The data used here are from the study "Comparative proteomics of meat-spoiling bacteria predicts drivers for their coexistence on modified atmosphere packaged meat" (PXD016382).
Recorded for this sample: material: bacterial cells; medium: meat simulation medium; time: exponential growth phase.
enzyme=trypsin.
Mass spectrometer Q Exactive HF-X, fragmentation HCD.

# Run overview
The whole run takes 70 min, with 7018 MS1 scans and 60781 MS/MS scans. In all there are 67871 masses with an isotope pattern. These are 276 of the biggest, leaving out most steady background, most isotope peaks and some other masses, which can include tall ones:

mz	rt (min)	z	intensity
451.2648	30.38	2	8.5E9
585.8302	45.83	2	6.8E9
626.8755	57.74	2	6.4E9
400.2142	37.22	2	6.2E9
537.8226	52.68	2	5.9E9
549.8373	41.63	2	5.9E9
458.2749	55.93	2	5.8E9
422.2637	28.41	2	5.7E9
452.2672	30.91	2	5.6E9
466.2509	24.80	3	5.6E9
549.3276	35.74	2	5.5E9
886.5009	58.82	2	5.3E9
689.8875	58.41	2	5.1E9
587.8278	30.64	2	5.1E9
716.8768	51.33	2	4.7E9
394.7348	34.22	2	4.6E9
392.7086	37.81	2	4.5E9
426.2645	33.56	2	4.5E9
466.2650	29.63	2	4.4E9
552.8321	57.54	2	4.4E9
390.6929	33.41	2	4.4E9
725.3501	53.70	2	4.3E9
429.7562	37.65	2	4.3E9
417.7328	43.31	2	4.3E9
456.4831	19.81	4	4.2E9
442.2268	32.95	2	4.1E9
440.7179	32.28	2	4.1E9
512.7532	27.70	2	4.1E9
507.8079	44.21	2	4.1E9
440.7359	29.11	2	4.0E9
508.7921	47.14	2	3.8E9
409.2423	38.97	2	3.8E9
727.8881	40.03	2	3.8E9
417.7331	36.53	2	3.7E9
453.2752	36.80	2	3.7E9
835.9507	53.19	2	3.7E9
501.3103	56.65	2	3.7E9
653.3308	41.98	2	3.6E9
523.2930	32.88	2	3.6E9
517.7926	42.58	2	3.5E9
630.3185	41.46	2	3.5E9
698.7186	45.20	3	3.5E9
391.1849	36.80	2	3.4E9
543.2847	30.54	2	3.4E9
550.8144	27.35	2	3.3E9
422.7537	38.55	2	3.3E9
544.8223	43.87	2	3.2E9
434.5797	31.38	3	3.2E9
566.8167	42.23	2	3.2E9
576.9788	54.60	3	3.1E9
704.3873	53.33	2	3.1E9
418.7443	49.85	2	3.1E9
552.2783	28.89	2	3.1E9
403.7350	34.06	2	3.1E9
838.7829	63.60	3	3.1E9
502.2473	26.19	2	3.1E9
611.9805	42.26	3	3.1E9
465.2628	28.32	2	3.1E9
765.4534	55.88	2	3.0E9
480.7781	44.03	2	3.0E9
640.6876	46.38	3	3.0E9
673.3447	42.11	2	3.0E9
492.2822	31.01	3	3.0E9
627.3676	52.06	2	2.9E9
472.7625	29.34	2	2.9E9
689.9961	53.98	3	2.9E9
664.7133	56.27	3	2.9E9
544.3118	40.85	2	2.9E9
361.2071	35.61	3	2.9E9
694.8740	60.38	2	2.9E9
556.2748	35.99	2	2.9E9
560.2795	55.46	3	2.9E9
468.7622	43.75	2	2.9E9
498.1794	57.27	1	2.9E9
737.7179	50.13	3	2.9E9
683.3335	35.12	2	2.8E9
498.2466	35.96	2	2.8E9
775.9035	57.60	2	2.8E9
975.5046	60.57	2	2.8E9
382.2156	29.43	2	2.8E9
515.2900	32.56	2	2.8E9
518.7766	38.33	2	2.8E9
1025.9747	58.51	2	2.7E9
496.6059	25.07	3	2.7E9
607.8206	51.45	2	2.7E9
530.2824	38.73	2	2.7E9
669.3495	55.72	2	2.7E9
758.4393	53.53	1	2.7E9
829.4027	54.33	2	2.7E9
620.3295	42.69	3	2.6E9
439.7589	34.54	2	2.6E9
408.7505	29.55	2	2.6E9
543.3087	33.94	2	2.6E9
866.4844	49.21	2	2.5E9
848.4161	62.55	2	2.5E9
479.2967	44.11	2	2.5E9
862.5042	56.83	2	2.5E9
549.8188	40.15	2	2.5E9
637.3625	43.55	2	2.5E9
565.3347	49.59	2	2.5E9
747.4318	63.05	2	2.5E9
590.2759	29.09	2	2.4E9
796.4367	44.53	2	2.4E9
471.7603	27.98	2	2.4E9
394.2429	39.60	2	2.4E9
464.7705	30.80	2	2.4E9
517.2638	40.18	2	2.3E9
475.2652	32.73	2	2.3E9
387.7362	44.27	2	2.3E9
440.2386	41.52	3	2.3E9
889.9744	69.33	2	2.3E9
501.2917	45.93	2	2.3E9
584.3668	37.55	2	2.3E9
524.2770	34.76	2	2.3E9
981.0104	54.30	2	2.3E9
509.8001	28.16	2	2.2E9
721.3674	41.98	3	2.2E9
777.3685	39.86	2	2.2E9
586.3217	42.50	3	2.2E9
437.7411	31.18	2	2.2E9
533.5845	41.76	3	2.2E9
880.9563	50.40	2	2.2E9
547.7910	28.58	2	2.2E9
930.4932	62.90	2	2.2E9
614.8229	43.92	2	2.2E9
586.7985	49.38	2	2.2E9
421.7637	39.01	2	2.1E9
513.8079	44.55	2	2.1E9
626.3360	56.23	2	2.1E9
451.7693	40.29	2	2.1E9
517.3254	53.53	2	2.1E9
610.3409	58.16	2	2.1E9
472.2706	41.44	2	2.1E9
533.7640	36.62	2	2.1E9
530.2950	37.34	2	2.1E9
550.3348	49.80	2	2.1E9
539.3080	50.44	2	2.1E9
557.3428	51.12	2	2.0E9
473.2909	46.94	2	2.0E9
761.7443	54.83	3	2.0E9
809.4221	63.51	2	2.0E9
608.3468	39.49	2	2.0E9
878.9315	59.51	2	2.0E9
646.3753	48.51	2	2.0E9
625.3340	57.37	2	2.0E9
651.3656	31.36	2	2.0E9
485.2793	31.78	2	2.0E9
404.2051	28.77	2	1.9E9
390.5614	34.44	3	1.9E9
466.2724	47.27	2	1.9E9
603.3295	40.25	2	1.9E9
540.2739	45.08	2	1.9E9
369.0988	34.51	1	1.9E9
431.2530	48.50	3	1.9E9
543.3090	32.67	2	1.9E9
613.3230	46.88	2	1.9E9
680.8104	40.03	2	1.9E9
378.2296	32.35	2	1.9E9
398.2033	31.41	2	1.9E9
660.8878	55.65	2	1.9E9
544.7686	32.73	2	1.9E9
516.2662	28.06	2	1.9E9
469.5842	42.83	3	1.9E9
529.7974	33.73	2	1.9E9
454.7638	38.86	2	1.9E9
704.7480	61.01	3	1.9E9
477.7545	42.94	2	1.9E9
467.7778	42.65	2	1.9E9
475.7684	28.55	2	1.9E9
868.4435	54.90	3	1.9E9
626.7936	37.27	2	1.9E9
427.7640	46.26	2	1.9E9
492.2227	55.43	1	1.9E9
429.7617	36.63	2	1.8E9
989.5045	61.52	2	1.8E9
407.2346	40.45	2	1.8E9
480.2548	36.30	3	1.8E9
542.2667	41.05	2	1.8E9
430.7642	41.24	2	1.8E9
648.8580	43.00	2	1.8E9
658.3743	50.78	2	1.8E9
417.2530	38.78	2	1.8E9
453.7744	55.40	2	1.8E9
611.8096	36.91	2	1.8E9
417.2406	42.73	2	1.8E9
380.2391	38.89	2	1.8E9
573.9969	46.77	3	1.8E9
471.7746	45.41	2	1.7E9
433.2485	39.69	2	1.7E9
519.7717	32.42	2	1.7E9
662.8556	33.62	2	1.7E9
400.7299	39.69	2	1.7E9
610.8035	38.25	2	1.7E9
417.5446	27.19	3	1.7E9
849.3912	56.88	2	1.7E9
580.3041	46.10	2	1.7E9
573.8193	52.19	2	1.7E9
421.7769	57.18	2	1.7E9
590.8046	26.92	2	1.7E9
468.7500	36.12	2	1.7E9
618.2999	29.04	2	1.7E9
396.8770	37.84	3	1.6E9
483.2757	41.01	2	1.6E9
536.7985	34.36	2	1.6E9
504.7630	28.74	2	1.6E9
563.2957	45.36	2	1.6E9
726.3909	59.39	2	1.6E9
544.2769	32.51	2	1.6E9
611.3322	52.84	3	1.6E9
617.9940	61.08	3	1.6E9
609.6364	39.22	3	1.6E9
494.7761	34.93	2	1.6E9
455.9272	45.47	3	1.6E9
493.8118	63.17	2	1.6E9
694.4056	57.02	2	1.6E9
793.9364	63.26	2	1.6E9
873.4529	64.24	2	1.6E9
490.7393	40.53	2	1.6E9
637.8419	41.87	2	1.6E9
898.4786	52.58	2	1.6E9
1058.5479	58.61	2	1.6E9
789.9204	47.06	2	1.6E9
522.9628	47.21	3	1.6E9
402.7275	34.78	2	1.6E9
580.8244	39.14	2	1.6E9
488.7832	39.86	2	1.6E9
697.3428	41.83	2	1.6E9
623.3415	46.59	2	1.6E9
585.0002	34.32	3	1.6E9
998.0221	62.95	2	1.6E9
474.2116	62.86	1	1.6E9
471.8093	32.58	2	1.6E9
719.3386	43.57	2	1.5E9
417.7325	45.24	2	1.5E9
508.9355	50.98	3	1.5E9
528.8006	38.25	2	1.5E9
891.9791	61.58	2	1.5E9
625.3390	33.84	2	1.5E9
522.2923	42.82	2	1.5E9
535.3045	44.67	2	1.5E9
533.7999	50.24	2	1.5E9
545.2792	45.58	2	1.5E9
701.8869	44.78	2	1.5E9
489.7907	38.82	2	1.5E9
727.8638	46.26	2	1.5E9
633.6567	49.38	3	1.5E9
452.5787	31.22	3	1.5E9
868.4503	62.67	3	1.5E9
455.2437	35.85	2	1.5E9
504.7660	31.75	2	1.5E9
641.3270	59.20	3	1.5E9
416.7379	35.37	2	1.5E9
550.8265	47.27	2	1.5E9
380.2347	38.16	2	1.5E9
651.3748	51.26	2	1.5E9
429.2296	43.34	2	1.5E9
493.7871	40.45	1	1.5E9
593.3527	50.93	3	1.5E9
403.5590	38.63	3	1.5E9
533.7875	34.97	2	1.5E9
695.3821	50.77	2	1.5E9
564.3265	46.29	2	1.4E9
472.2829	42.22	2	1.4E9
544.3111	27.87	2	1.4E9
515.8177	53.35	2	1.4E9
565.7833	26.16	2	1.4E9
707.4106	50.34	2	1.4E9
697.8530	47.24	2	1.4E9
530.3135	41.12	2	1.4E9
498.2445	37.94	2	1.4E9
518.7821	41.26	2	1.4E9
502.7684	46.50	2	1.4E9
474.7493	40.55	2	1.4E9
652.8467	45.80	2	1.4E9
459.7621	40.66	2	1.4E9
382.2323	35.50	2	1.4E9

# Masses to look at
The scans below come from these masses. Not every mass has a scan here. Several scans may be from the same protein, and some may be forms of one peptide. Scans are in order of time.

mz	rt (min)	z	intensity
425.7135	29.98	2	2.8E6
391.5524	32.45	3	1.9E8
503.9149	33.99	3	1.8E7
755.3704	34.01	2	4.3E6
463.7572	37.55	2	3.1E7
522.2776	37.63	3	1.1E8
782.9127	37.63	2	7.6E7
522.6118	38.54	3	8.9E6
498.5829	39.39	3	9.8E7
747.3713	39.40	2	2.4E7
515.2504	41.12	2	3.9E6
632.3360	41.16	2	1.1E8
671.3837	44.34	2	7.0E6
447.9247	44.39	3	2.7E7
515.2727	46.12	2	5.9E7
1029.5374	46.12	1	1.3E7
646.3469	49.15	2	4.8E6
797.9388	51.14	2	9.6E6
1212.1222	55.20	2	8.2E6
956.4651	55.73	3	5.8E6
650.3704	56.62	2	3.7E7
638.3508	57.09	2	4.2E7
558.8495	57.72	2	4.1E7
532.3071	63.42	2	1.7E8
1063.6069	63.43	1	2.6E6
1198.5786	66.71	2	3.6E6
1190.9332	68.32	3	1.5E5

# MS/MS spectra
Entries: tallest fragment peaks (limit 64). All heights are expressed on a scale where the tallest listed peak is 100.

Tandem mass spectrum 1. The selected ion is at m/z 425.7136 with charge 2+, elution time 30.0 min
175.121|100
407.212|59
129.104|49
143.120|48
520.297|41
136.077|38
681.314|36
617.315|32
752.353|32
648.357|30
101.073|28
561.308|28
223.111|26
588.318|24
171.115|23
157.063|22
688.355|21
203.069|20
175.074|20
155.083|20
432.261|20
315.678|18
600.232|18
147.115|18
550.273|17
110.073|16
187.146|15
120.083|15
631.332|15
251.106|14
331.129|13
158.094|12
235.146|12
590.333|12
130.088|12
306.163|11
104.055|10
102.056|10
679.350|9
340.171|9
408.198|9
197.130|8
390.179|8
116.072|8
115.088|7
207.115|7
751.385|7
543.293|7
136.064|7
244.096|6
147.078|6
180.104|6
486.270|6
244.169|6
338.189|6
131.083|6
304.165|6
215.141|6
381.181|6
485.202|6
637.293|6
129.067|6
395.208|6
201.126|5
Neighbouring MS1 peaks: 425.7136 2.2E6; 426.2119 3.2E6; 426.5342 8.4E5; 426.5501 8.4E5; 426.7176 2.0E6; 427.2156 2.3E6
Best hit: SDQITMR
P(correct): 0.99
Peak annotations:
101.073 → imm(Q)
104.055 → imm(M)
158.094 → y1-NH3
175.074 → a2
175.121 → y1
203.069 → b2
306.163 → y2
315.678 → y5-H2O^2
331.129 → b3
407.212 → y3
520.297 → y4
631.332 → y5-NH3
648.357 → y5

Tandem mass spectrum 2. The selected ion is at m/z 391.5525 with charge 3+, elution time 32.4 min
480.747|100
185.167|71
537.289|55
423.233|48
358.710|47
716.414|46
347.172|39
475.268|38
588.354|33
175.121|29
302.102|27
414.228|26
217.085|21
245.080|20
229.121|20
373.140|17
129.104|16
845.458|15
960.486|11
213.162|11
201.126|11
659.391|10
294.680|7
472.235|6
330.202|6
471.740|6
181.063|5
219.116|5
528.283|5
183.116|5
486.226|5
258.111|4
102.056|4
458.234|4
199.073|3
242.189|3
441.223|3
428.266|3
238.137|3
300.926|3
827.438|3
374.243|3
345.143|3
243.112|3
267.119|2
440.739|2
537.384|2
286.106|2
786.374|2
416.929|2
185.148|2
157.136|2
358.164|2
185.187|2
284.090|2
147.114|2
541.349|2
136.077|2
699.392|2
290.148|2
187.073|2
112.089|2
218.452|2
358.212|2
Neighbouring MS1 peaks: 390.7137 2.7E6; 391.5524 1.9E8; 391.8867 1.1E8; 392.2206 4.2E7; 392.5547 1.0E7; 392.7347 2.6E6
Best hit: VLDEGALKGDR
P(correct): 0.99
Peak annotations:
102.056 → imm(E)
112.089 → imm(R-NH3)
175.121 → y1
185.167 → a2
187.073 → int. EG
201.126 → int. LD-CO
213.162 → b2
217.085 → int. DE-CO
229.121 → int. LD
238.137 → y4^2
242.189 → int. LK
245.080 → int. DE
258.111 → int. EGA
284.090 → int. DEG-H2O
290.148 → y2
294.680 → y5^2
302.102 → int. DEG
330.202 → y6^2
347.172 → y3
358.164 → int. LDE
358.710 → y7^2
373.140 → int. DEGA
414.228 → y8-H2O^2
423.233 → y8^2
471.740 → y9-H2O^2
472.235 → y9-NH3^2
475.268 → y4
480.747 → y9^2
528.283 → y10-H2O^2
537.289 → y10^2
588.354 → y5
659.391 → y6
699.392 → y7-NH3
716.414 → y7
845.458 → y8
960.486 → y9

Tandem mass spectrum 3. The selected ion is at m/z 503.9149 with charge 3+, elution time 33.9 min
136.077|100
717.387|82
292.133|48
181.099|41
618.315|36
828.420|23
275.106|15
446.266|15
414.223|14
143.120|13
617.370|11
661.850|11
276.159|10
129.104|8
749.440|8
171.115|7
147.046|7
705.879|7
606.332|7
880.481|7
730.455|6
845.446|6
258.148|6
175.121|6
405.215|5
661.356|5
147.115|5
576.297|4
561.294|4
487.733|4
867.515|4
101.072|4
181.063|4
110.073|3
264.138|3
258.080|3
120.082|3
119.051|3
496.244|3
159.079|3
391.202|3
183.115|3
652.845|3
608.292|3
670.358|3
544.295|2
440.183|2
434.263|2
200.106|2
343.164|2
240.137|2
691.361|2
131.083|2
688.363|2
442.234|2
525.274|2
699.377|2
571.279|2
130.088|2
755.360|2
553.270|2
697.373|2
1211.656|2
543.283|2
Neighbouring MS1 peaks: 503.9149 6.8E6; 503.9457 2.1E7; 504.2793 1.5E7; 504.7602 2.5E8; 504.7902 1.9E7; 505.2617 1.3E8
Best hit: TGTGTHSLFGTQM(+15.99)R
P(correct): 0.90
Peak annotations:
101.072 → imm(Q)
110.073 → imm(H)
120.082 → imm(F)
131.083 → a2
159.079 → b2
175.121 → y1
608.292 → y5
755.360 → b8

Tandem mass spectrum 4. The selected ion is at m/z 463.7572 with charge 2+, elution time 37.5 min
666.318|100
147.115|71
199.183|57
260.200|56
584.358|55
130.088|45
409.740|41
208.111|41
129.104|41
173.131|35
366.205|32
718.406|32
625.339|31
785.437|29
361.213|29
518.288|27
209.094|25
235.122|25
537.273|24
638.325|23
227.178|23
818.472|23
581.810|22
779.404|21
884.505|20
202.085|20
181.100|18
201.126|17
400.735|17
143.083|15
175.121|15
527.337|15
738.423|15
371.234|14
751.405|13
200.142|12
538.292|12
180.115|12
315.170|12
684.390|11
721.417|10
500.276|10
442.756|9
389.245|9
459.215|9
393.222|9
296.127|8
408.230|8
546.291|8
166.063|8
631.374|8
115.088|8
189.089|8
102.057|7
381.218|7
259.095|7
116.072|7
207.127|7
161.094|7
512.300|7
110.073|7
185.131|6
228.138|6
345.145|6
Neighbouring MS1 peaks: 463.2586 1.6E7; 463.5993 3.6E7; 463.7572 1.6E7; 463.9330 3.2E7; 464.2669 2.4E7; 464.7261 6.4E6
Best hit: STISSIYR
P(correct): 0.90
Peak annotations:
161.094 → a2
175.121 → y1
189.089 → b2
625.339 → y5
738.423 → y6

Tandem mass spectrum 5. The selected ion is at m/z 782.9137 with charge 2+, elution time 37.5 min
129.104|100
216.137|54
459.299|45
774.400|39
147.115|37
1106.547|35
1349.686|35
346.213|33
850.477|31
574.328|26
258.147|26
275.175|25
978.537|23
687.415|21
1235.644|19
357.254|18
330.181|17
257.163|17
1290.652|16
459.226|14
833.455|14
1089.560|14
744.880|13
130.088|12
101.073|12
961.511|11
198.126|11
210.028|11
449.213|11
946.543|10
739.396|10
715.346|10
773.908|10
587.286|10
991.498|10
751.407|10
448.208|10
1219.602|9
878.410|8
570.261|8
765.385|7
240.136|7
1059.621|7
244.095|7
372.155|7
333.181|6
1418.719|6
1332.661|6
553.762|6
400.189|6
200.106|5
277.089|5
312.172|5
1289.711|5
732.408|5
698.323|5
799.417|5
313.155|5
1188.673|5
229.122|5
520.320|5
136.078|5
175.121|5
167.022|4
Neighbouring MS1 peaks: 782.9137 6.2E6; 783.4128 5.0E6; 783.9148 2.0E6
Best hit: SKNEQQYLDLAQK
P(correct): 0.99
Peak annotations:
101.073 → imm(Q)
129.104 → y1-H2O
130.088 → y1-NH3
136.078 → imm(Y)
147.115 → y1
198.126 → b2-H2O
200.106 → int. AQ
216.137 → b2
229.122 → int. LD
244.095 → int. NE
257.163 → y2-H2O
258.147 → y2-NH3
275.175 → y2
312.172 → b3-H2O
313.155 → b3-NH3
330.181 → b3
346.213 → y3
372.155 → int. NEQ
459.226 → b4
459.299 → y4
553.762 → b9^2
570.261 → b5-NH3
574.328 → y5
587.286 → b5
687.415 → y6
698.323 → b6-NH3
715.346 → b6
739.396 → y12^2
773.908 → prec-H2O^2
774.400 → prec-NH3^2
833.455 → y7-NH3
850.477 → y7
878.410 → b7
961.511 → y8-NH3
978.537 → y8
991.498 → b8
1219.602 → b10
1235.644 → y10
1290.652 → b11
1332.661 → y11-NH3
1349.686 → y11
1418.719 → b12

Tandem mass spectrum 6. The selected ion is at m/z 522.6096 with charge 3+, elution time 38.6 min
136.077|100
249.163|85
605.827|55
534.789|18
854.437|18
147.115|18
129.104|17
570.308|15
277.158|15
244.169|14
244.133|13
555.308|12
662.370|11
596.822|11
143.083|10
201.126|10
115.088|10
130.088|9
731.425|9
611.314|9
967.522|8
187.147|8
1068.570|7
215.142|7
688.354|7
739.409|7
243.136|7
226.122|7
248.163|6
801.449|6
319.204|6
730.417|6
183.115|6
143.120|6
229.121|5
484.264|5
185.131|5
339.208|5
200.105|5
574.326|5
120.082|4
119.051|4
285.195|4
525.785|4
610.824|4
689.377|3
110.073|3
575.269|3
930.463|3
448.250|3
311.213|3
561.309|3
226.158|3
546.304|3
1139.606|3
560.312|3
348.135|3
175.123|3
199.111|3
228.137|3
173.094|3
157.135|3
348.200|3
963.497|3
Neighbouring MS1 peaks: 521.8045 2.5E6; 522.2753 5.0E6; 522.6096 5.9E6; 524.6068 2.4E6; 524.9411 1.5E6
Best hit: unassigned

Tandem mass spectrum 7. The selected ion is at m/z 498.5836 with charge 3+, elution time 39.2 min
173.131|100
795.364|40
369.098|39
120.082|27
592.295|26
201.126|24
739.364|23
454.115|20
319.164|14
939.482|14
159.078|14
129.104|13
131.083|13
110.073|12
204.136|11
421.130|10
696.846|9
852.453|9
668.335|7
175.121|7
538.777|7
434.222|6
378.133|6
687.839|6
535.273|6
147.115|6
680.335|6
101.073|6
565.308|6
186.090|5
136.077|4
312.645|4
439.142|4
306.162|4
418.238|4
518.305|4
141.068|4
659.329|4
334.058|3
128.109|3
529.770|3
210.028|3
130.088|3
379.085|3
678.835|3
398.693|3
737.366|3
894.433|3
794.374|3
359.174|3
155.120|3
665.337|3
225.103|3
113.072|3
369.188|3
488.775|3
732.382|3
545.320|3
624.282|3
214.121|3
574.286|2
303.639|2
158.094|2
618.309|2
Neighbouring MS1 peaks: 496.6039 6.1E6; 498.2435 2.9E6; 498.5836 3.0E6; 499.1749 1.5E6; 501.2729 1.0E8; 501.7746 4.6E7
Relative to scan 3, the neutral mass is about 15.99 Da lighter. Recurring here: that scan's b2 and y1. Shifted by that mass: that scan's y5 to 592.295.
Best hit: TGTGTHSLFGTQMR
P(correct): 0.99
Peak annotations:
101.073 → imm(Q)
110.073 → imm(H)
120.082 → imm(F)
131.083 → a2
141.068 → b2-H2O
158.094 → y1-NH3
159.078 → b2
175.121 → y1
306.162 → y2
312.645 → b7-H2O^2
369.188 → b8-H2O^2
434.222 → y3
529.770 → y9-H2O^2
535.273 → y4
538.777 → y9^2
574.286 → y5-H2O
592.295 → y5
624.282 → b7-H2O
659.329 → y12-H2O^2
668.335 → y12^2
687.839 → y13-H2O^2
696.846 → y13^2
737.366 → b8-H2O
739.364 → y6
852.453 → y7
939.482 → y8

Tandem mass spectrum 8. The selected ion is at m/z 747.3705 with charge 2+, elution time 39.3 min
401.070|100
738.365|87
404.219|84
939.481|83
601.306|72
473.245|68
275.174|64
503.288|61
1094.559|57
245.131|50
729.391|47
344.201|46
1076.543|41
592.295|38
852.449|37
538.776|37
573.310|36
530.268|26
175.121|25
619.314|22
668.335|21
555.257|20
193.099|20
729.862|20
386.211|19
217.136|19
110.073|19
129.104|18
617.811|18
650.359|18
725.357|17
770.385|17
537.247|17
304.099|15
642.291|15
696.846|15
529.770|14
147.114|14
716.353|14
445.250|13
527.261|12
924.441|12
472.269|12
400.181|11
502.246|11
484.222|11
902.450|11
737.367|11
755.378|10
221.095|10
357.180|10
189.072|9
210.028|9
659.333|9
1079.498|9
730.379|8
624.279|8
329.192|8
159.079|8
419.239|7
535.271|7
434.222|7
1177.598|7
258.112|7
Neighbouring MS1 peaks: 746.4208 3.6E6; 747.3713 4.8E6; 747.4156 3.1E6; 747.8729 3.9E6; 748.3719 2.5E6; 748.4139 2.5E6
The same neutral mass as scan 7, at another charge and at about the same time. The peaks in common include that scan's y3, y4, y5, y7, y8, y9^2, y12^2 and y13^2.
Best hit: TGTGTHSLFGTQMR
P(correct): 0.99
Peak annotations:
110.073 → imm(H)
159.079 → b2
175.121 → y1
434.222 → y3
527.261 → a6
529.770 → y9-H2O^2
535.271 → y4
537.247 → b6-H2O
538.776 → y9^2
555.257 → b6
592.295 → y5
617.811 → y11^2
624.279 → b7-H2O
642.291 → b7
659.333 → y12-H2O^2
668.335 → y12^2
696.846 → y13^2
737.367 → b8-H2O
738.365 → prec-H2O^2
755.378 → b8
852.449 → y7
902.450 → b9
939.481 → y8
1076.543 → y9
1177.598 → y10

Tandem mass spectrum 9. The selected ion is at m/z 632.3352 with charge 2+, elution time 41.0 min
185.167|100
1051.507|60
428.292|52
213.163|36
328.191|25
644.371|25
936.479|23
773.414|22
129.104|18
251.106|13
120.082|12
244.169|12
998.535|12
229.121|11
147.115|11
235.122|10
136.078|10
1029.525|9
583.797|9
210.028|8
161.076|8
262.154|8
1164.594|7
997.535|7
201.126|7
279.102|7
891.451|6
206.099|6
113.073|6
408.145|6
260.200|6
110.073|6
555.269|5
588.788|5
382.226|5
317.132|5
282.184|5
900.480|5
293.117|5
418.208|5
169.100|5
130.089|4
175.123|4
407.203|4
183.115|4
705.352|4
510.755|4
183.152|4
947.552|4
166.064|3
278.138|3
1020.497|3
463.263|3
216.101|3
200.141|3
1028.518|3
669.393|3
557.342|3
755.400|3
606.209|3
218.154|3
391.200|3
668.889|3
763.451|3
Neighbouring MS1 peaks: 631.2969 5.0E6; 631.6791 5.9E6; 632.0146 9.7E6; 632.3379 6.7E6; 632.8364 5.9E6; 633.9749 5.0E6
Best hit: VLDYESEPAIK
P(correct): 0.99
Peak annotations:
129.104 → y1-H2O
130.089 → y1-NH3
136.078 → imm(Y)
147.115 → y1
169.100 → int. PA
185.167 → a2
213.163 → b2
251.106 → int. DY-CO
260.200 → y2
279.102 → int. DY
282.184 → int. PAI
293.117 → int. YE
328.191 → b3
408.145 → int. DYE
428.292 → y4
557.342 → y5
644.371 → y6
755.400 → y7-H2O
773.414 → y7
936.479 → y8
1051.507 → y9
1164.594 → y10
Further peaks fit a co-eluting peptide: LDTNNPIKPVFVHENR [z=3] - b2 229.121, y3 418.208, y4 555.269, y7 900.480, y8 997.535

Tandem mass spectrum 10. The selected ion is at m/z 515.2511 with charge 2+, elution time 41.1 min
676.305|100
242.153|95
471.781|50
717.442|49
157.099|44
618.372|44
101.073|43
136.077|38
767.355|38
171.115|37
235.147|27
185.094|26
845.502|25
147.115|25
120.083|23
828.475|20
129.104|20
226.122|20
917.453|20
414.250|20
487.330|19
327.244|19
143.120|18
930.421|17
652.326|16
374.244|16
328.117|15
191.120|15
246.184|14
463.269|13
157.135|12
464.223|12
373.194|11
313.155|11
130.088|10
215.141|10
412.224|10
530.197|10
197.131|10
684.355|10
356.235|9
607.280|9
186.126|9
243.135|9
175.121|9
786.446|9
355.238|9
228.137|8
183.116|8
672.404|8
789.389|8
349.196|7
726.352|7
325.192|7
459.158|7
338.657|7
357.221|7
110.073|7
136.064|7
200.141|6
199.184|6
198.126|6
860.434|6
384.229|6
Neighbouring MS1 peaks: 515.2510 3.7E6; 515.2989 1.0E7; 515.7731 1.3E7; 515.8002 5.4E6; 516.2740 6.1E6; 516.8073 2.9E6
Best hit: VYDQYWR
P(correct): 0.90
Peak annotations:
136.077 → imm(Y)
175.121 → y1
235.147 → a2
652.326 → y4
767.355 → y5
930.421 → y6

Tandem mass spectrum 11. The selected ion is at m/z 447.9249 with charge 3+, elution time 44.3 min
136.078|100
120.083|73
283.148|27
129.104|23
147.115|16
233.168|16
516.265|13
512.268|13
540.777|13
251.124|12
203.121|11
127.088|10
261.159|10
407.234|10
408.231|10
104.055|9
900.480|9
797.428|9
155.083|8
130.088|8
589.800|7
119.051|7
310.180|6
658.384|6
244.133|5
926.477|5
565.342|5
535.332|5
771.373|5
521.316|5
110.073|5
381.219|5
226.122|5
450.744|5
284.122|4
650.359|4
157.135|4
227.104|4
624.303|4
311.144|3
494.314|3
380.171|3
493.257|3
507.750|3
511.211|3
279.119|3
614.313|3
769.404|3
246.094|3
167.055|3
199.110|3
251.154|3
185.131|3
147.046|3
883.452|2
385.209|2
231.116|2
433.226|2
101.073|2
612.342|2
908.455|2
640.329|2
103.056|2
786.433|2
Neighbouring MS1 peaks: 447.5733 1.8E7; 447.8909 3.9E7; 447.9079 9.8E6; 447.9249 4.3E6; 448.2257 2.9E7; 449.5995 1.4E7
Best hit: ALKDTTFALAYK
P(correct): 0.99
Peak annotations:
120.083 → imm(F)
129.104 → y1-H2O
130.088 → y1-NH3
136.078 → imm(Y)
147.115 → y1
157.135 → a2
185.131 → b2
244.133 → int. KD
310.180 → y2
381.219 → y3
407.234 → y7^2
565.342 → y5
612.342 → b6-H2O
Further peaks fit a co-eluting peptide: YFMNQHLFNK [z=3] - y2 261.159, b2 311.144, y3 408.231, y4 521.316, y6 786.433, y7 900.480

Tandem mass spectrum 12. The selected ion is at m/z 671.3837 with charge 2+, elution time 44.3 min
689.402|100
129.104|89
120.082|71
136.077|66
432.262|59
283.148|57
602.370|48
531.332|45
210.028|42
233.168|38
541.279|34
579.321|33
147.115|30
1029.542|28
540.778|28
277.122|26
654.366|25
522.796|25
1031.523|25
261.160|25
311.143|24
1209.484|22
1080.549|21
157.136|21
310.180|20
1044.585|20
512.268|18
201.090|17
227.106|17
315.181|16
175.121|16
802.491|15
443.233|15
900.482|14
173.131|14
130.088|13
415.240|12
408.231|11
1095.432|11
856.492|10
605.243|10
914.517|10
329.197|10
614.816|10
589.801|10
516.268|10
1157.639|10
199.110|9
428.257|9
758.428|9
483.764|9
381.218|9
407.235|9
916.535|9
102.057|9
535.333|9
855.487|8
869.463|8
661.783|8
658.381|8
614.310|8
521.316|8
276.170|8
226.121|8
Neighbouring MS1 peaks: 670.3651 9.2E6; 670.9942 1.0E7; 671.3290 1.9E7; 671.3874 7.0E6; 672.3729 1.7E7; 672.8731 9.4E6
Same neutral mass as scan 11, in a different charge state and at about the same time. Recurring here: that scan's y1, y2, y3 and y7^2.
Best hit: ALKDTTFALAYK
P(correct): 0.99
Peak annotations:
120.082 → imm(F)
129.104 → y1-H2O
130.088 → y1-NH3
136.077 → imm(Y)
147.115 → y1
157.136 → a2
310.180 → y2
381.218 → y3
407.235 → y7^2
428.257 → b4
579.321 → y10^2
914.517 → y8
1029.542 → y9
1157.639 → y10

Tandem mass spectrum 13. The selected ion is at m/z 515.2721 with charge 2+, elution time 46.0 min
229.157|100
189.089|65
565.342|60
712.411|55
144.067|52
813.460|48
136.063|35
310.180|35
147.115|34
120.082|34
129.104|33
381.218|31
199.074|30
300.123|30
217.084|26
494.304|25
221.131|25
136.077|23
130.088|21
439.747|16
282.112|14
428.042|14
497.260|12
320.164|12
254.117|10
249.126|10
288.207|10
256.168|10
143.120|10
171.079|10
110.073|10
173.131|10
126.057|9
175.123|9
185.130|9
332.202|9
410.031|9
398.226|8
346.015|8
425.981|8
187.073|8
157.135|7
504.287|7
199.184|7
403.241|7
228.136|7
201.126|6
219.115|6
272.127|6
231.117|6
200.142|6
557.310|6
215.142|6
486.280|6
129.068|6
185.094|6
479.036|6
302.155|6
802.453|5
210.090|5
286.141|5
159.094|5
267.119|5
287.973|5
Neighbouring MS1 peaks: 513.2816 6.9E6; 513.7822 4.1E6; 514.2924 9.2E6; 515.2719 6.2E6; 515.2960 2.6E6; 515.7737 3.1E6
Against scan 12, the neutral mass is about 312.22 Da lighter. The peaks in common include scan 12's y1, y2 and y3.
Best hit: DTTFALAYK
P(correct): 0.99
Peak annotations:
120.082 → imm(F)
129.104 → y1-H2O
130.088 → y1-NH3
136.077 → imm(Y)
147.115 → y1
157.135 → int. AL-CO
185.130 → int. AL
189.089 → a2
199.074 → b2-H2O
217.084 → b2
219.115 → int. FA
221.131 → int. TF-CO
231.117 → int. TF-H2O
249.126 → int. TF
256.168 → int. ALA
300.123 → b3-H2O
302.155 → int. TFA-H2O
310.180 → y2
320.164 → int. TFA
332.202 → int. FAL
381.218 → y3
398.226 → y7-H2O^2
403.241 → int. FALA
494.304 → y4
565.342 → y5
712.411 → y6
813.460 → y7

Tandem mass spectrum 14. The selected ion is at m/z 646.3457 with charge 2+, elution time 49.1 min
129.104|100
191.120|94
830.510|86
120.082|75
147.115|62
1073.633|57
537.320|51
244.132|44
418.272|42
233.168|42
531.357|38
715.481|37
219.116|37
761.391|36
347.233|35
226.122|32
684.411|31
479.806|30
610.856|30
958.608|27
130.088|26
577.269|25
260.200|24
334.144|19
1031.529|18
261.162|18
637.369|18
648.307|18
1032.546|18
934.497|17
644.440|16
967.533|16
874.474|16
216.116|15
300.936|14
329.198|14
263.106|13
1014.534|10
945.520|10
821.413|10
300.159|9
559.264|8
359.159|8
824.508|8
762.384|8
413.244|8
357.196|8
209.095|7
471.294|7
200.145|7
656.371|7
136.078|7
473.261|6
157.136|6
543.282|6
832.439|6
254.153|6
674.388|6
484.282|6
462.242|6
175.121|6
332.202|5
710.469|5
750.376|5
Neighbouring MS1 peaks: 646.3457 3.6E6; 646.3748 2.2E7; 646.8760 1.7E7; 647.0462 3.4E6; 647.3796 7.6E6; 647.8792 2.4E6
Best hit: FIAEM(+15.99)PELLGR
P(correct): 0.90
Peak annotations:
120.082 → imm(F)
175.121 → y1
233.168 → a2
261.162 → b2
332.202 → b3
684.411 → y6
967.533 → y9-CH4SO
1031.529 → y9
Further peaks fit a co-eluting peptide: AFDKDAIIASLK [z=2] - y1 147.115, b2 219.116, y2 260.200, b3 334.144, y3 347.233, y4 418.272, b4 462.242, y5 531.357, b5 577.269, y6 644.440, b6 648.307, y7 715.481, b7 761.391, y8 830.510, b8 874.474, b9 945.520, y9 958.608, b10 1032.546, y10 1073.633

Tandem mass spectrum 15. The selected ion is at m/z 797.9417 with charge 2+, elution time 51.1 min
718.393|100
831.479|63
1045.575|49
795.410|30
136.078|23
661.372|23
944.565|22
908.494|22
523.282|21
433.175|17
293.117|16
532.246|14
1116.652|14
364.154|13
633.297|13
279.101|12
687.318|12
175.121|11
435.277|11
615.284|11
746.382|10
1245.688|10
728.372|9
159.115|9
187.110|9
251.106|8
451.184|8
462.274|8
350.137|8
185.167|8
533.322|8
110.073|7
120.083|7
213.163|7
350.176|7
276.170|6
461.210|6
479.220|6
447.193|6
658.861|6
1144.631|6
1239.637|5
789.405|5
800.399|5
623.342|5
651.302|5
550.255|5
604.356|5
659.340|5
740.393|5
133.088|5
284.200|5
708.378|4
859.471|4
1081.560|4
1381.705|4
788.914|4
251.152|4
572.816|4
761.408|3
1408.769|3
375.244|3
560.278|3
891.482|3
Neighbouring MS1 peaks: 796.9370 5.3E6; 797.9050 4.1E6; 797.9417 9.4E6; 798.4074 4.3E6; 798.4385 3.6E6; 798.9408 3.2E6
Best hit: SVYEATLLGGAASVTR
P(correct): 0.90
Peak annotations:
136.078 → imm(Y)
159.115 → a2
175.121 → y1
187.110 → b2
276.170 → y2
284.200 → int. LLG
293.117 → int. YE
350.176 → b3
364.154 → int. YEA
375.244 → y3
461.210 → b4-H2O
462.274 → y4
479.220 → b4
532.246 → b5-H2O
550.255 → b5
633.297 → b6-H2O
651.302 → b6
661.372 → y7
718.393 → y8
746.382 → b7-H2O
831.479 → y9
859.471 → b8-H2O
944.565 → y10
1116.652 → y12
1245.688 → y13
1408.769 → y14
Further peaks fit a co-eluting peptide: DYATVHISTGDIFR [z=2] - b2 279.101, b3 350.137, y3 435.277, b6 687.318, y6 708.378, y7 795.410, b7 800.399, y8 908.494, y10 1144.631

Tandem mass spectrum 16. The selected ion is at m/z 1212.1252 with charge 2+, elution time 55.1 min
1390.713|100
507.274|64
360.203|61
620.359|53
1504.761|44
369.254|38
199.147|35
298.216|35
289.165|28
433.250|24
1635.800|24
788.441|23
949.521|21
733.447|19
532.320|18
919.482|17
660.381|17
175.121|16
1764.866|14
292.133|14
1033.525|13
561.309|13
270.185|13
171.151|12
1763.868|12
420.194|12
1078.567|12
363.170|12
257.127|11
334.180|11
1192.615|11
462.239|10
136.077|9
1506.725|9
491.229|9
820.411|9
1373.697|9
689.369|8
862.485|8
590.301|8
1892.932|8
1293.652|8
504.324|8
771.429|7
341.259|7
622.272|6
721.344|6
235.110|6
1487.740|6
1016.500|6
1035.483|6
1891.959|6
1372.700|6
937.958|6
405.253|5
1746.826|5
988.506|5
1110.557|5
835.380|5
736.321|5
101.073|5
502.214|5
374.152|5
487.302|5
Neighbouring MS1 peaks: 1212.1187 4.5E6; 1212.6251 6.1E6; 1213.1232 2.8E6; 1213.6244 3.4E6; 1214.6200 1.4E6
Best hit: VVVAYQQMNPTNESEILFANR
P(correct): 0.99
Peak annotations:
101.073 → imm(Q)
136.077 → imm(Y)
171.151 → a2
175.121 → y1
199.147 → b2
235.110 → int. AY
257.127 → int. QQ
270.185 → int. VVA
289.165 → y2
292.133 → int. YQ
298.216 → b3
334.180 → int. VAY
341.259 → a4
360.203 → y3
363.170 → int. AYQ
369.254 → b4
374.152 → int. QMN
420.194 → int. YQQ
433.250 → int. VVAY
462.239 → int. VAYQ
491.229 → int. AYQQ
502.214 → int. QQMN
504.324 → a5
507.274 → y4
532.320 → b5
620.359 → y5
660.381 → b6
733.447 → y6
788.441 → b7
862.485 → y7
919.482 → b8
937.958 → y16-NH3^2
949.521 → y8
1016.500 → b9-NH3
1033.525 → b9
1078.567 → y9
1192.615 → y10
1293.652 → y11
1372.700 → y12-H2O
1373.697 → y12-NH3
1390.713 → y12
1487.740 → y13-NH3
1504.761 → y13
1635.800 → y14
1746.826 → y15-NH3
1763.868 → y15
1764.866 → y15+i

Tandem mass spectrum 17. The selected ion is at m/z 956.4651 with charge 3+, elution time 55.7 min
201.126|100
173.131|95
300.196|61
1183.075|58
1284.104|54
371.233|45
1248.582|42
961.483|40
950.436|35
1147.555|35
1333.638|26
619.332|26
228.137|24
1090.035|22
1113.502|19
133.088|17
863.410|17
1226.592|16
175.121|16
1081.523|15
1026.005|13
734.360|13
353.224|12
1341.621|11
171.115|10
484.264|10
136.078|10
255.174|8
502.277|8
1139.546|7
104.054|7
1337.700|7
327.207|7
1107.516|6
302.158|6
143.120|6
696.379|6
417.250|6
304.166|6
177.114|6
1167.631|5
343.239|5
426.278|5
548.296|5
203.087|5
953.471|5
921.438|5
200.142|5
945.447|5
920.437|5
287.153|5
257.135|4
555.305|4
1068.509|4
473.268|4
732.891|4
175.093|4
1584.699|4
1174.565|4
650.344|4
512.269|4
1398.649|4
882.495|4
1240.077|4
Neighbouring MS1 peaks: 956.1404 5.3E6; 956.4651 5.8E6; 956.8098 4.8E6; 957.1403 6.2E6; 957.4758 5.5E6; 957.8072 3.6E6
Best hit: SIVAMADQEPVRVEDLYSEDAMLER with an M+1 precursor
P(correct): 0.99
Peak annotations:
104.054 → imm(M)
136.078 → imm(Y)
143.120 → int. VA-CO
171.115 → int. VA
173.131 → a2
175.093 → int. AM-CO
175.121 → y1
201.126 → b2
203.087 → int. AM
300.196 → b3
302.158 → int. VAM
304.166 → y2
343.239 → a4
353.224 → b4-H2O
371.233 → b4
417.250 → y3
484.264 → b5-H2O
502.277 → b5
548.296 → y4
555.305 → b6-H2O
619.332 → y5
696.379 → int. PVRVED
734.360 → y6
863.410 → y7
945.447 → b9
950.436 → y8
961.483 → y16^2
1026.005 → y17^2
1081.523 → y18-NH3^2
1090.035 → y18^2
1113.502 → y9
1147.555 → y19^2
1174.565 → y20-NH3^2
1183.075 → y20^2
1226.592 → y10
1240.077 → y21-NH3^2
1248.582 → y21^2
1284.104 → y22^2
1333.638 → y23^2
1341.621 → y11

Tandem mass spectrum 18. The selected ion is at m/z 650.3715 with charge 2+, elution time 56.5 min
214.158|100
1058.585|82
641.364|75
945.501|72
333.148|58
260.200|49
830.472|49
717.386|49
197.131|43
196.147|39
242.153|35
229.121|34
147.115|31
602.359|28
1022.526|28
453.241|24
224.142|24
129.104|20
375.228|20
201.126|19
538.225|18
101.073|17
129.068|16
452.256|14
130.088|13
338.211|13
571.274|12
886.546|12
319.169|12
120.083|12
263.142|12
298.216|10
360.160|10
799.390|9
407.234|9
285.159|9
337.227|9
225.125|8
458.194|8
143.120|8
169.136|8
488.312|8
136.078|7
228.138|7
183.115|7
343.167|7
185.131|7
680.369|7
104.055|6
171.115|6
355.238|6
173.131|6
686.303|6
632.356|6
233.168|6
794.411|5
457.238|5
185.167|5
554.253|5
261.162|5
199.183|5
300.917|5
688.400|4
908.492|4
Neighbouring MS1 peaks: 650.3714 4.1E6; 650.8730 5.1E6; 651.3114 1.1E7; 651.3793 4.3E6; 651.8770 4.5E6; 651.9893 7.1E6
Best hit: QILDLDNLDLK
P(correct): 0.99
Peak annotations:
101.073 → a1
129.104 → y1-H2O
130.088 → y1-NH3
147.115 → y1
201.126 → int. LD-CO
214.158 → a2
224.142 → b2-H2O
225.125 → b2-NH3
228.138 → int. NL
229.121 → int. LD
242.153 → b2
260.200 → y2
337.227 → b3-H2O
338.211 → b3-NH3
343.167 → int. LDN
355.238 → b3
375.228 → y3
452.256 → b4-H2O
453.241 → b4-NH3
457.238 → int. LDLD
458.194 → int. DLDN
488.312 → y4
602.359 → y5
641.364 → prec-H2O^2
680.369 → b6-H2O
717.386 → y6
794.411 → b7-H2O
830.472 → y7
908.492 → b8-NH3
945.501 → y8
1022.526 → b9-H2O
1058.585 → y9

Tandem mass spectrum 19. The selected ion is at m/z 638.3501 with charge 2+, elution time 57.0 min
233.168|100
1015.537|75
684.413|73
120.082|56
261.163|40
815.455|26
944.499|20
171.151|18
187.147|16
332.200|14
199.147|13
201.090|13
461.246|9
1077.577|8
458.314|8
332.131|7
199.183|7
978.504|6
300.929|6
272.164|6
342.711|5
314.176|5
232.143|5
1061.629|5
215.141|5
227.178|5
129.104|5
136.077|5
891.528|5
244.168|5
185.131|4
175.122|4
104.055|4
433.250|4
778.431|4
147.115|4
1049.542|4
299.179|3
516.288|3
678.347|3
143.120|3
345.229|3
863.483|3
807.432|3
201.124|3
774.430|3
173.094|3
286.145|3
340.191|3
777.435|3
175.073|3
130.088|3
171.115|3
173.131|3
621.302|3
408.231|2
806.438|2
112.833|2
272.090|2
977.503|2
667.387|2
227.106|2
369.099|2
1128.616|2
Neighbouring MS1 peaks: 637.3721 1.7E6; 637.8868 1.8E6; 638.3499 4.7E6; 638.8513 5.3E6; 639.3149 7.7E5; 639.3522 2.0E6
Compared with scan 14, this peptide measures about 15.99 Da lighter. Recurring here: scan 14's b2, b3, y1 and y6. Shifted by that mass: that scan's y9 to 1015.537.
Best hit: FIAEMPELLGR
P(correct): 0.99
Peak annotations:
104.055 → imm(M)
120.082 → imm(F)
143.120 → int. LG-CO
171.115 → int. LG
173.094 → int. AE-CO
175.122 → y1
185.131 → int. IA
199.183 → int. LL-CO
201.090 → int. AE
227.106 → int. PE
227.178 → int. LL
232.143 → y2
233.168 → a2
261.163 → b2
314.176 → int. IAE
332.131 → int. AEM
332.200 → b3
340.191 → int. PEL
342.711 → y6^2
345.229 → y3
408.231 → y7^2
433.250 → a4
458.314 → y4
461.246 → b4
667.387 → y6-NH3
684.413 → y6
815.455 → y7
944.499 → y8
1015.537 → y9
1128.616 → y10

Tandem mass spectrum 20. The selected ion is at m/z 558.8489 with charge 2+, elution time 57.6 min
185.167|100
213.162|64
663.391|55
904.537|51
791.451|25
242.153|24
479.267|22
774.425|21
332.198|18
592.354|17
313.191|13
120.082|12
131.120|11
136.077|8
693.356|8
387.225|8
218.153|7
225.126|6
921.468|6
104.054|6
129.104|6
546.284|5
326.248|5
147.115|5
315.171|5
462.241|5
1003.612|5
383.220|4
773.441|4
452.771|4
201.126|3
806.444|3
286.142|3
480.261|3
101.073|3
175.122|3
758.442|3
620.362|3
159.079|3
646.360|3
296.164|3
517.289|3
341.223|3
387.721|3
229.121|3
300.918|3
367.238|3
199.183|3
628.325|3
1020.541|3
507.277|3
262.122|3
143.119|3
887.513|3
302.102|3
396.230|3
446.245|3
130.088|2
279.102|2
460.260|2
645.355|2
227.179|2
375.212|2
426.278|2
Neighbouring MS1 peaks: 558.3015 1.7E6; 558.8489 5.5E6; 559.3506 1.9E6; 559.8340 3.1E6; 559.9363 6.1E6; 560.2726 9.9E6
Best hit: LVLQALFNAK
P(correct): 0.99
Peak annotations:
101.073 → imm(Q)
120.082 → imm(F)
129.104 → y1-H2O
130.088 → y1-NH3
147.115 → y1
185.167 → a2
201.126 → y2-NH3
213.162 → b2
218.153 → y2
242.153 → int. LQ
262.122 → int. FN
313.191 → int. LQA
315.171 → y3-NH3
326.248 → b3
332.198 → y3
341.223 → int. VLQ
396.230 → y7^2
426.278 → int. LQAL
446.245 → int. ALFN
452.771 → y8^2
460.260 → int. QALF
462.241 → y4-NH3
479.267 → y4
592.354 → y5
646.360 → y6-NH3
663.391 → y6
774.425 → y7-NH3
791.451 → y7
887.513 → y8-NH3
904.537 → y8
1003.612 → y9

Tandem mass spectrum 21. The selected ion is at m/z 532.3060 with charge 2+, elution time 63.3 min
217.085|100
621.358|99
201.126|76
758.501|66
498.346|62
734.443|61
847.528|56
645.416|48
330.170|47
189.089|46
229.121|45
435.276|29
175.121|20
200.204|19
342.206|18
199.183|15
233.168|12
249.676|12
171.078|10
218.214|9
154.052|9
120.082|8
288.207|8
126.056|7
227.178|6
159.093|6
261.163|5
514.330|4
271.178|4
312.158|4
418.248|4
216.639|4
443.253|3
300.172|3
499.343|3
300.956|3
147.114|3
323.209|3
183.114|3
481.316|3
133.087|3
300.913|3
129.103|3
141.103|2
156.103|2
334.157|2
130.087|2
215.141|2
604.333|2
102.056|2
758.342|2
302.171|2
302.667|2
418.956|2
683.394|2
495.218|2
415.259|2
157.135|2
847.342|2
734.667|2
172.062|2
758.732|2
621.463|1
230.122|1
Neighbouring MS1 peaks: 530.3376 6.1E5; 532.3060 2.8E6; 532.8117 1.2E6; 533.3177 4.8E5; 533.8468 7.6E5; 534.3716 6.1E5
Best hit: SELLWFLR
P(correct): 0.99
Peak annotations:
102.056 → imm(E)
120.082 → imm(F)
159.093 → imm(W)
175.121 → y1
189.089 → a2
199.183 → int. LL-CO
217.085 → b2
227.178 → int. LL
233.168 → int. FL-CO
261.163 → int. FL
271.178 → y2-NH3
288.207 → y2
300.172 → int. LW
302.171 → a3
302.667 → y4-NH3^2
312.158 → b3-H2O
330.170 → b3
334.157 → int. WF
415.259 → a4
418.248 → y3-NH3
435.276 → y3
443.253 → b4
604.333 → y4-NH3
621.358 → y4
734.443 → y5
847.528 → y6

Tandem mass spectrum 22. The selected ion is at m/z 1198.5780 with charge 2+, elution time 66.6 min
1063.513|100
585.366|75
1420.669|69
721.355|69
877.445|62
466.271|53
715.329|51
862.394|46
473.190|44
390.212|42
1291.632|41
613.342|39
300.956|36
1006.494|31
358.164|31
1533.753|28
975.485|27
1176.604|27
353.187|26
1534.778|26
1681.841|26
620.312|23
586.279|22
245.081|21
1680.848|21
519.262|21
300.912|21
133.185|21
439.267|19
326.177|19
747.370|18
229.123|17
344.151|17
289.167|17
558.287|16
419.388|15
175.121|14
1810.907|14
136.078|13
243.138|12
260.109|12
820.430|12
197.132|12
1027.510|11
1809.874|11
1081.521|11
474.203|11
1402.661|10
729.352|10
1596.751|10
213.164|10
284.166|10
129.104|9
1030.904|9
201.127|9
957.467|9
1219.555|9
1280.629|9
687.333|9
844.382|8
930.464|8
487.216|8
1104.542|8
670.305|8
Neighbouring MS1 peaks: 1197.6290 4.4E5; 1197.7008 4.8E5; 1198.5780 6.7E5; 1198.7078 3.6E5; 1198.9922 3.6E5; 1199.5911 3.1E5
Best hit: DLDELEFIEDLGEGVTTETGGR with an M+1 precursor
P(correct): 0.99
Peak annotations:
175.121 → y1
201.127 → a2
229.123 → b2
243.138 → int. EL
245.081 → int. DE
289.167 → y3
344.151 → b3
358.164 → int. LDE
390.212 → y4
473.190 → b4
519.262 → y5
558.287 → a5
586.279 → b5
620.312 → y6
687.333 → a6
715.329 → b6
721.355 → y7
820.430 → y8
844.382 → b7-H2O
862.394 → b7
877.445 → y9
957.467 → b8-H2O
975.485 → b8
1006.494 → y10
1063.513 → y11
1104.542 → b9
1176.604 → y12
1219.555 → b10
1291.632 → y13
1402.661 → y14-H2O
1420.669 → y14
1533.753 → y15
1680.848 → y16
1681.841 → y16+i
1809.874 → y17

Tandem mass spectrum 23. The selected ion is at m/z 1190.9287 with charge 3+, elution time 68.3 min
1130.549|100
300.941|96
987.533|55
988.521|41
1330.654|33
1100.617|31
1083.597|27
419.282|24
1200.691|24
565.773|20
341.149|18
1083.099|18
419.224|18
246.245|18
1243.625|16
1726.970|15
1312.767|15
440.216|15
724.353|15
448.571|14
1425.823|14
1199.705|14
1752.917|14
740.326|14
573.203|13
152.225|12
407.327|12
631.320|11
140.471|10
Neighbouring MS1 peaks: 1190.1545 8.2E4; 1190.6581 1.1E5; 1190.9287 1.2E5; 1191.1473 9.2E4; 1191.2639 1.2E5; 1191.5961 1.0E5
Best hit: no confident match

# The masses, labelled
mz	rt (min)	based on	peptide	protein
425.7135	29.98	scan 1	SDQITMR	ROK family protein (A0ABS7V1R3)
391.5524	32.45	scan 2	VLDEGALKGDR	thyA
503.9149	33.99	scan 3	TGTGTHSLFGTQM(+15.99)R	thyA
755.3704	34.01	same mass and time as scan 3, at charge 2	TGTGTHSLFGTQM(+15.99)R	thyA
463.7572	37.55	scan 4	STISSIYR	ROK family protein (A0ABS7V1R3)
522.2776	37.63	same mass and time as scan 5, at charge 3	SKNEQQYLDLAQK	thyA
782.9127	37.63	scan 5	SKNEQQYLDLAQK	thyA
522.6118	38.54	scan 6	unknown	-
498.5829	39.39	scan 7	TGTGTHSLFGTQMR	thyA
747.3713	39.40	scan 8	TGTGTHSLFGTQMR	thyA
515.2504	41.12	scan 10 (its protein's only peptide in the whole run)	VYDQYWR	Rhomboid family intramembrane serine protease (A0ABS7V3G3) (rests on one peptide)
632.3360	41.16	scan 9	VLDYESEPAIK	thyA
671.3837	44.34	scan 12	ALKDTTFALAYK	thyA
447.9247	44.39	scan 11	ALKDTTFALAYK	thyA
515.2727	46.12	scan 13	DTTFALAYK	thyA
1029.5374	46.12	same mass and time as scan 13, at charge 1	DTTFALAYK	thyA
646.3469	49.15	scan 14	FIAEM(+15.99)PELLGR	ROK family protein (A0ABS7V1R3)
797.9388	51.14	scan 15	SVYEATLLGGAASVTR	ROK family protein (A0ABS7V1R3)
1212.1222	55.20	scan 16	VVVAYQQMNPTNESEILFANR	ROK family protein (A0ABS7V1R3)
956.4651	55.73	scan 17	SIVAMADQEPVRVEDLYSEDAMLER with an M+1 precursor	ROK family protein (A0ABS7V1R3)
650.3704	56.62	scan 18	QILDLDNLDLK	ROK family protein (A0ABS7V1R3)
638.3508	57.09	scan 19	FIAEMPELLGR	ROK family protein (A0ABS7V1R3)
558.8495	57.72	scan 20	LVLQALFNAK	ROK family protein (A0ABS7V1R3)
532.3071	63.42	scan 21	SELLWFLR	thyA
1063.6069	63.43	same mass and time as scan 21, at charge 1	SELLWFLR	thyA
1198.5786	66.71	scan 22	DLDELEFIEDLGEGVTTETGGR with an M+1 precursor	ROK family protein (A0ABS7V1R3)
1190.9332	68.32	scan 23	unknown	-

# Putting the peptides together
- Scans 1, 4, 14, 15, 16, 17, 18, 19, 20 and 22: 9 peptides of ROK family protein (KIJ07_00950, A0ABS7V1R3). These scans cover residues 4-10, 16-25, 41-70, 245-269 and 328-386 of its 389 residues.
- Scans 2, 3, 5, 7, 8, 9, 11, 12, 13 and 21: 7 peptides of Thymidylate synthase (thyA, A0ABS7V3A9). These scans cover residues 2-39, 61-68, 110-121 and 307-317 of its 322 residues.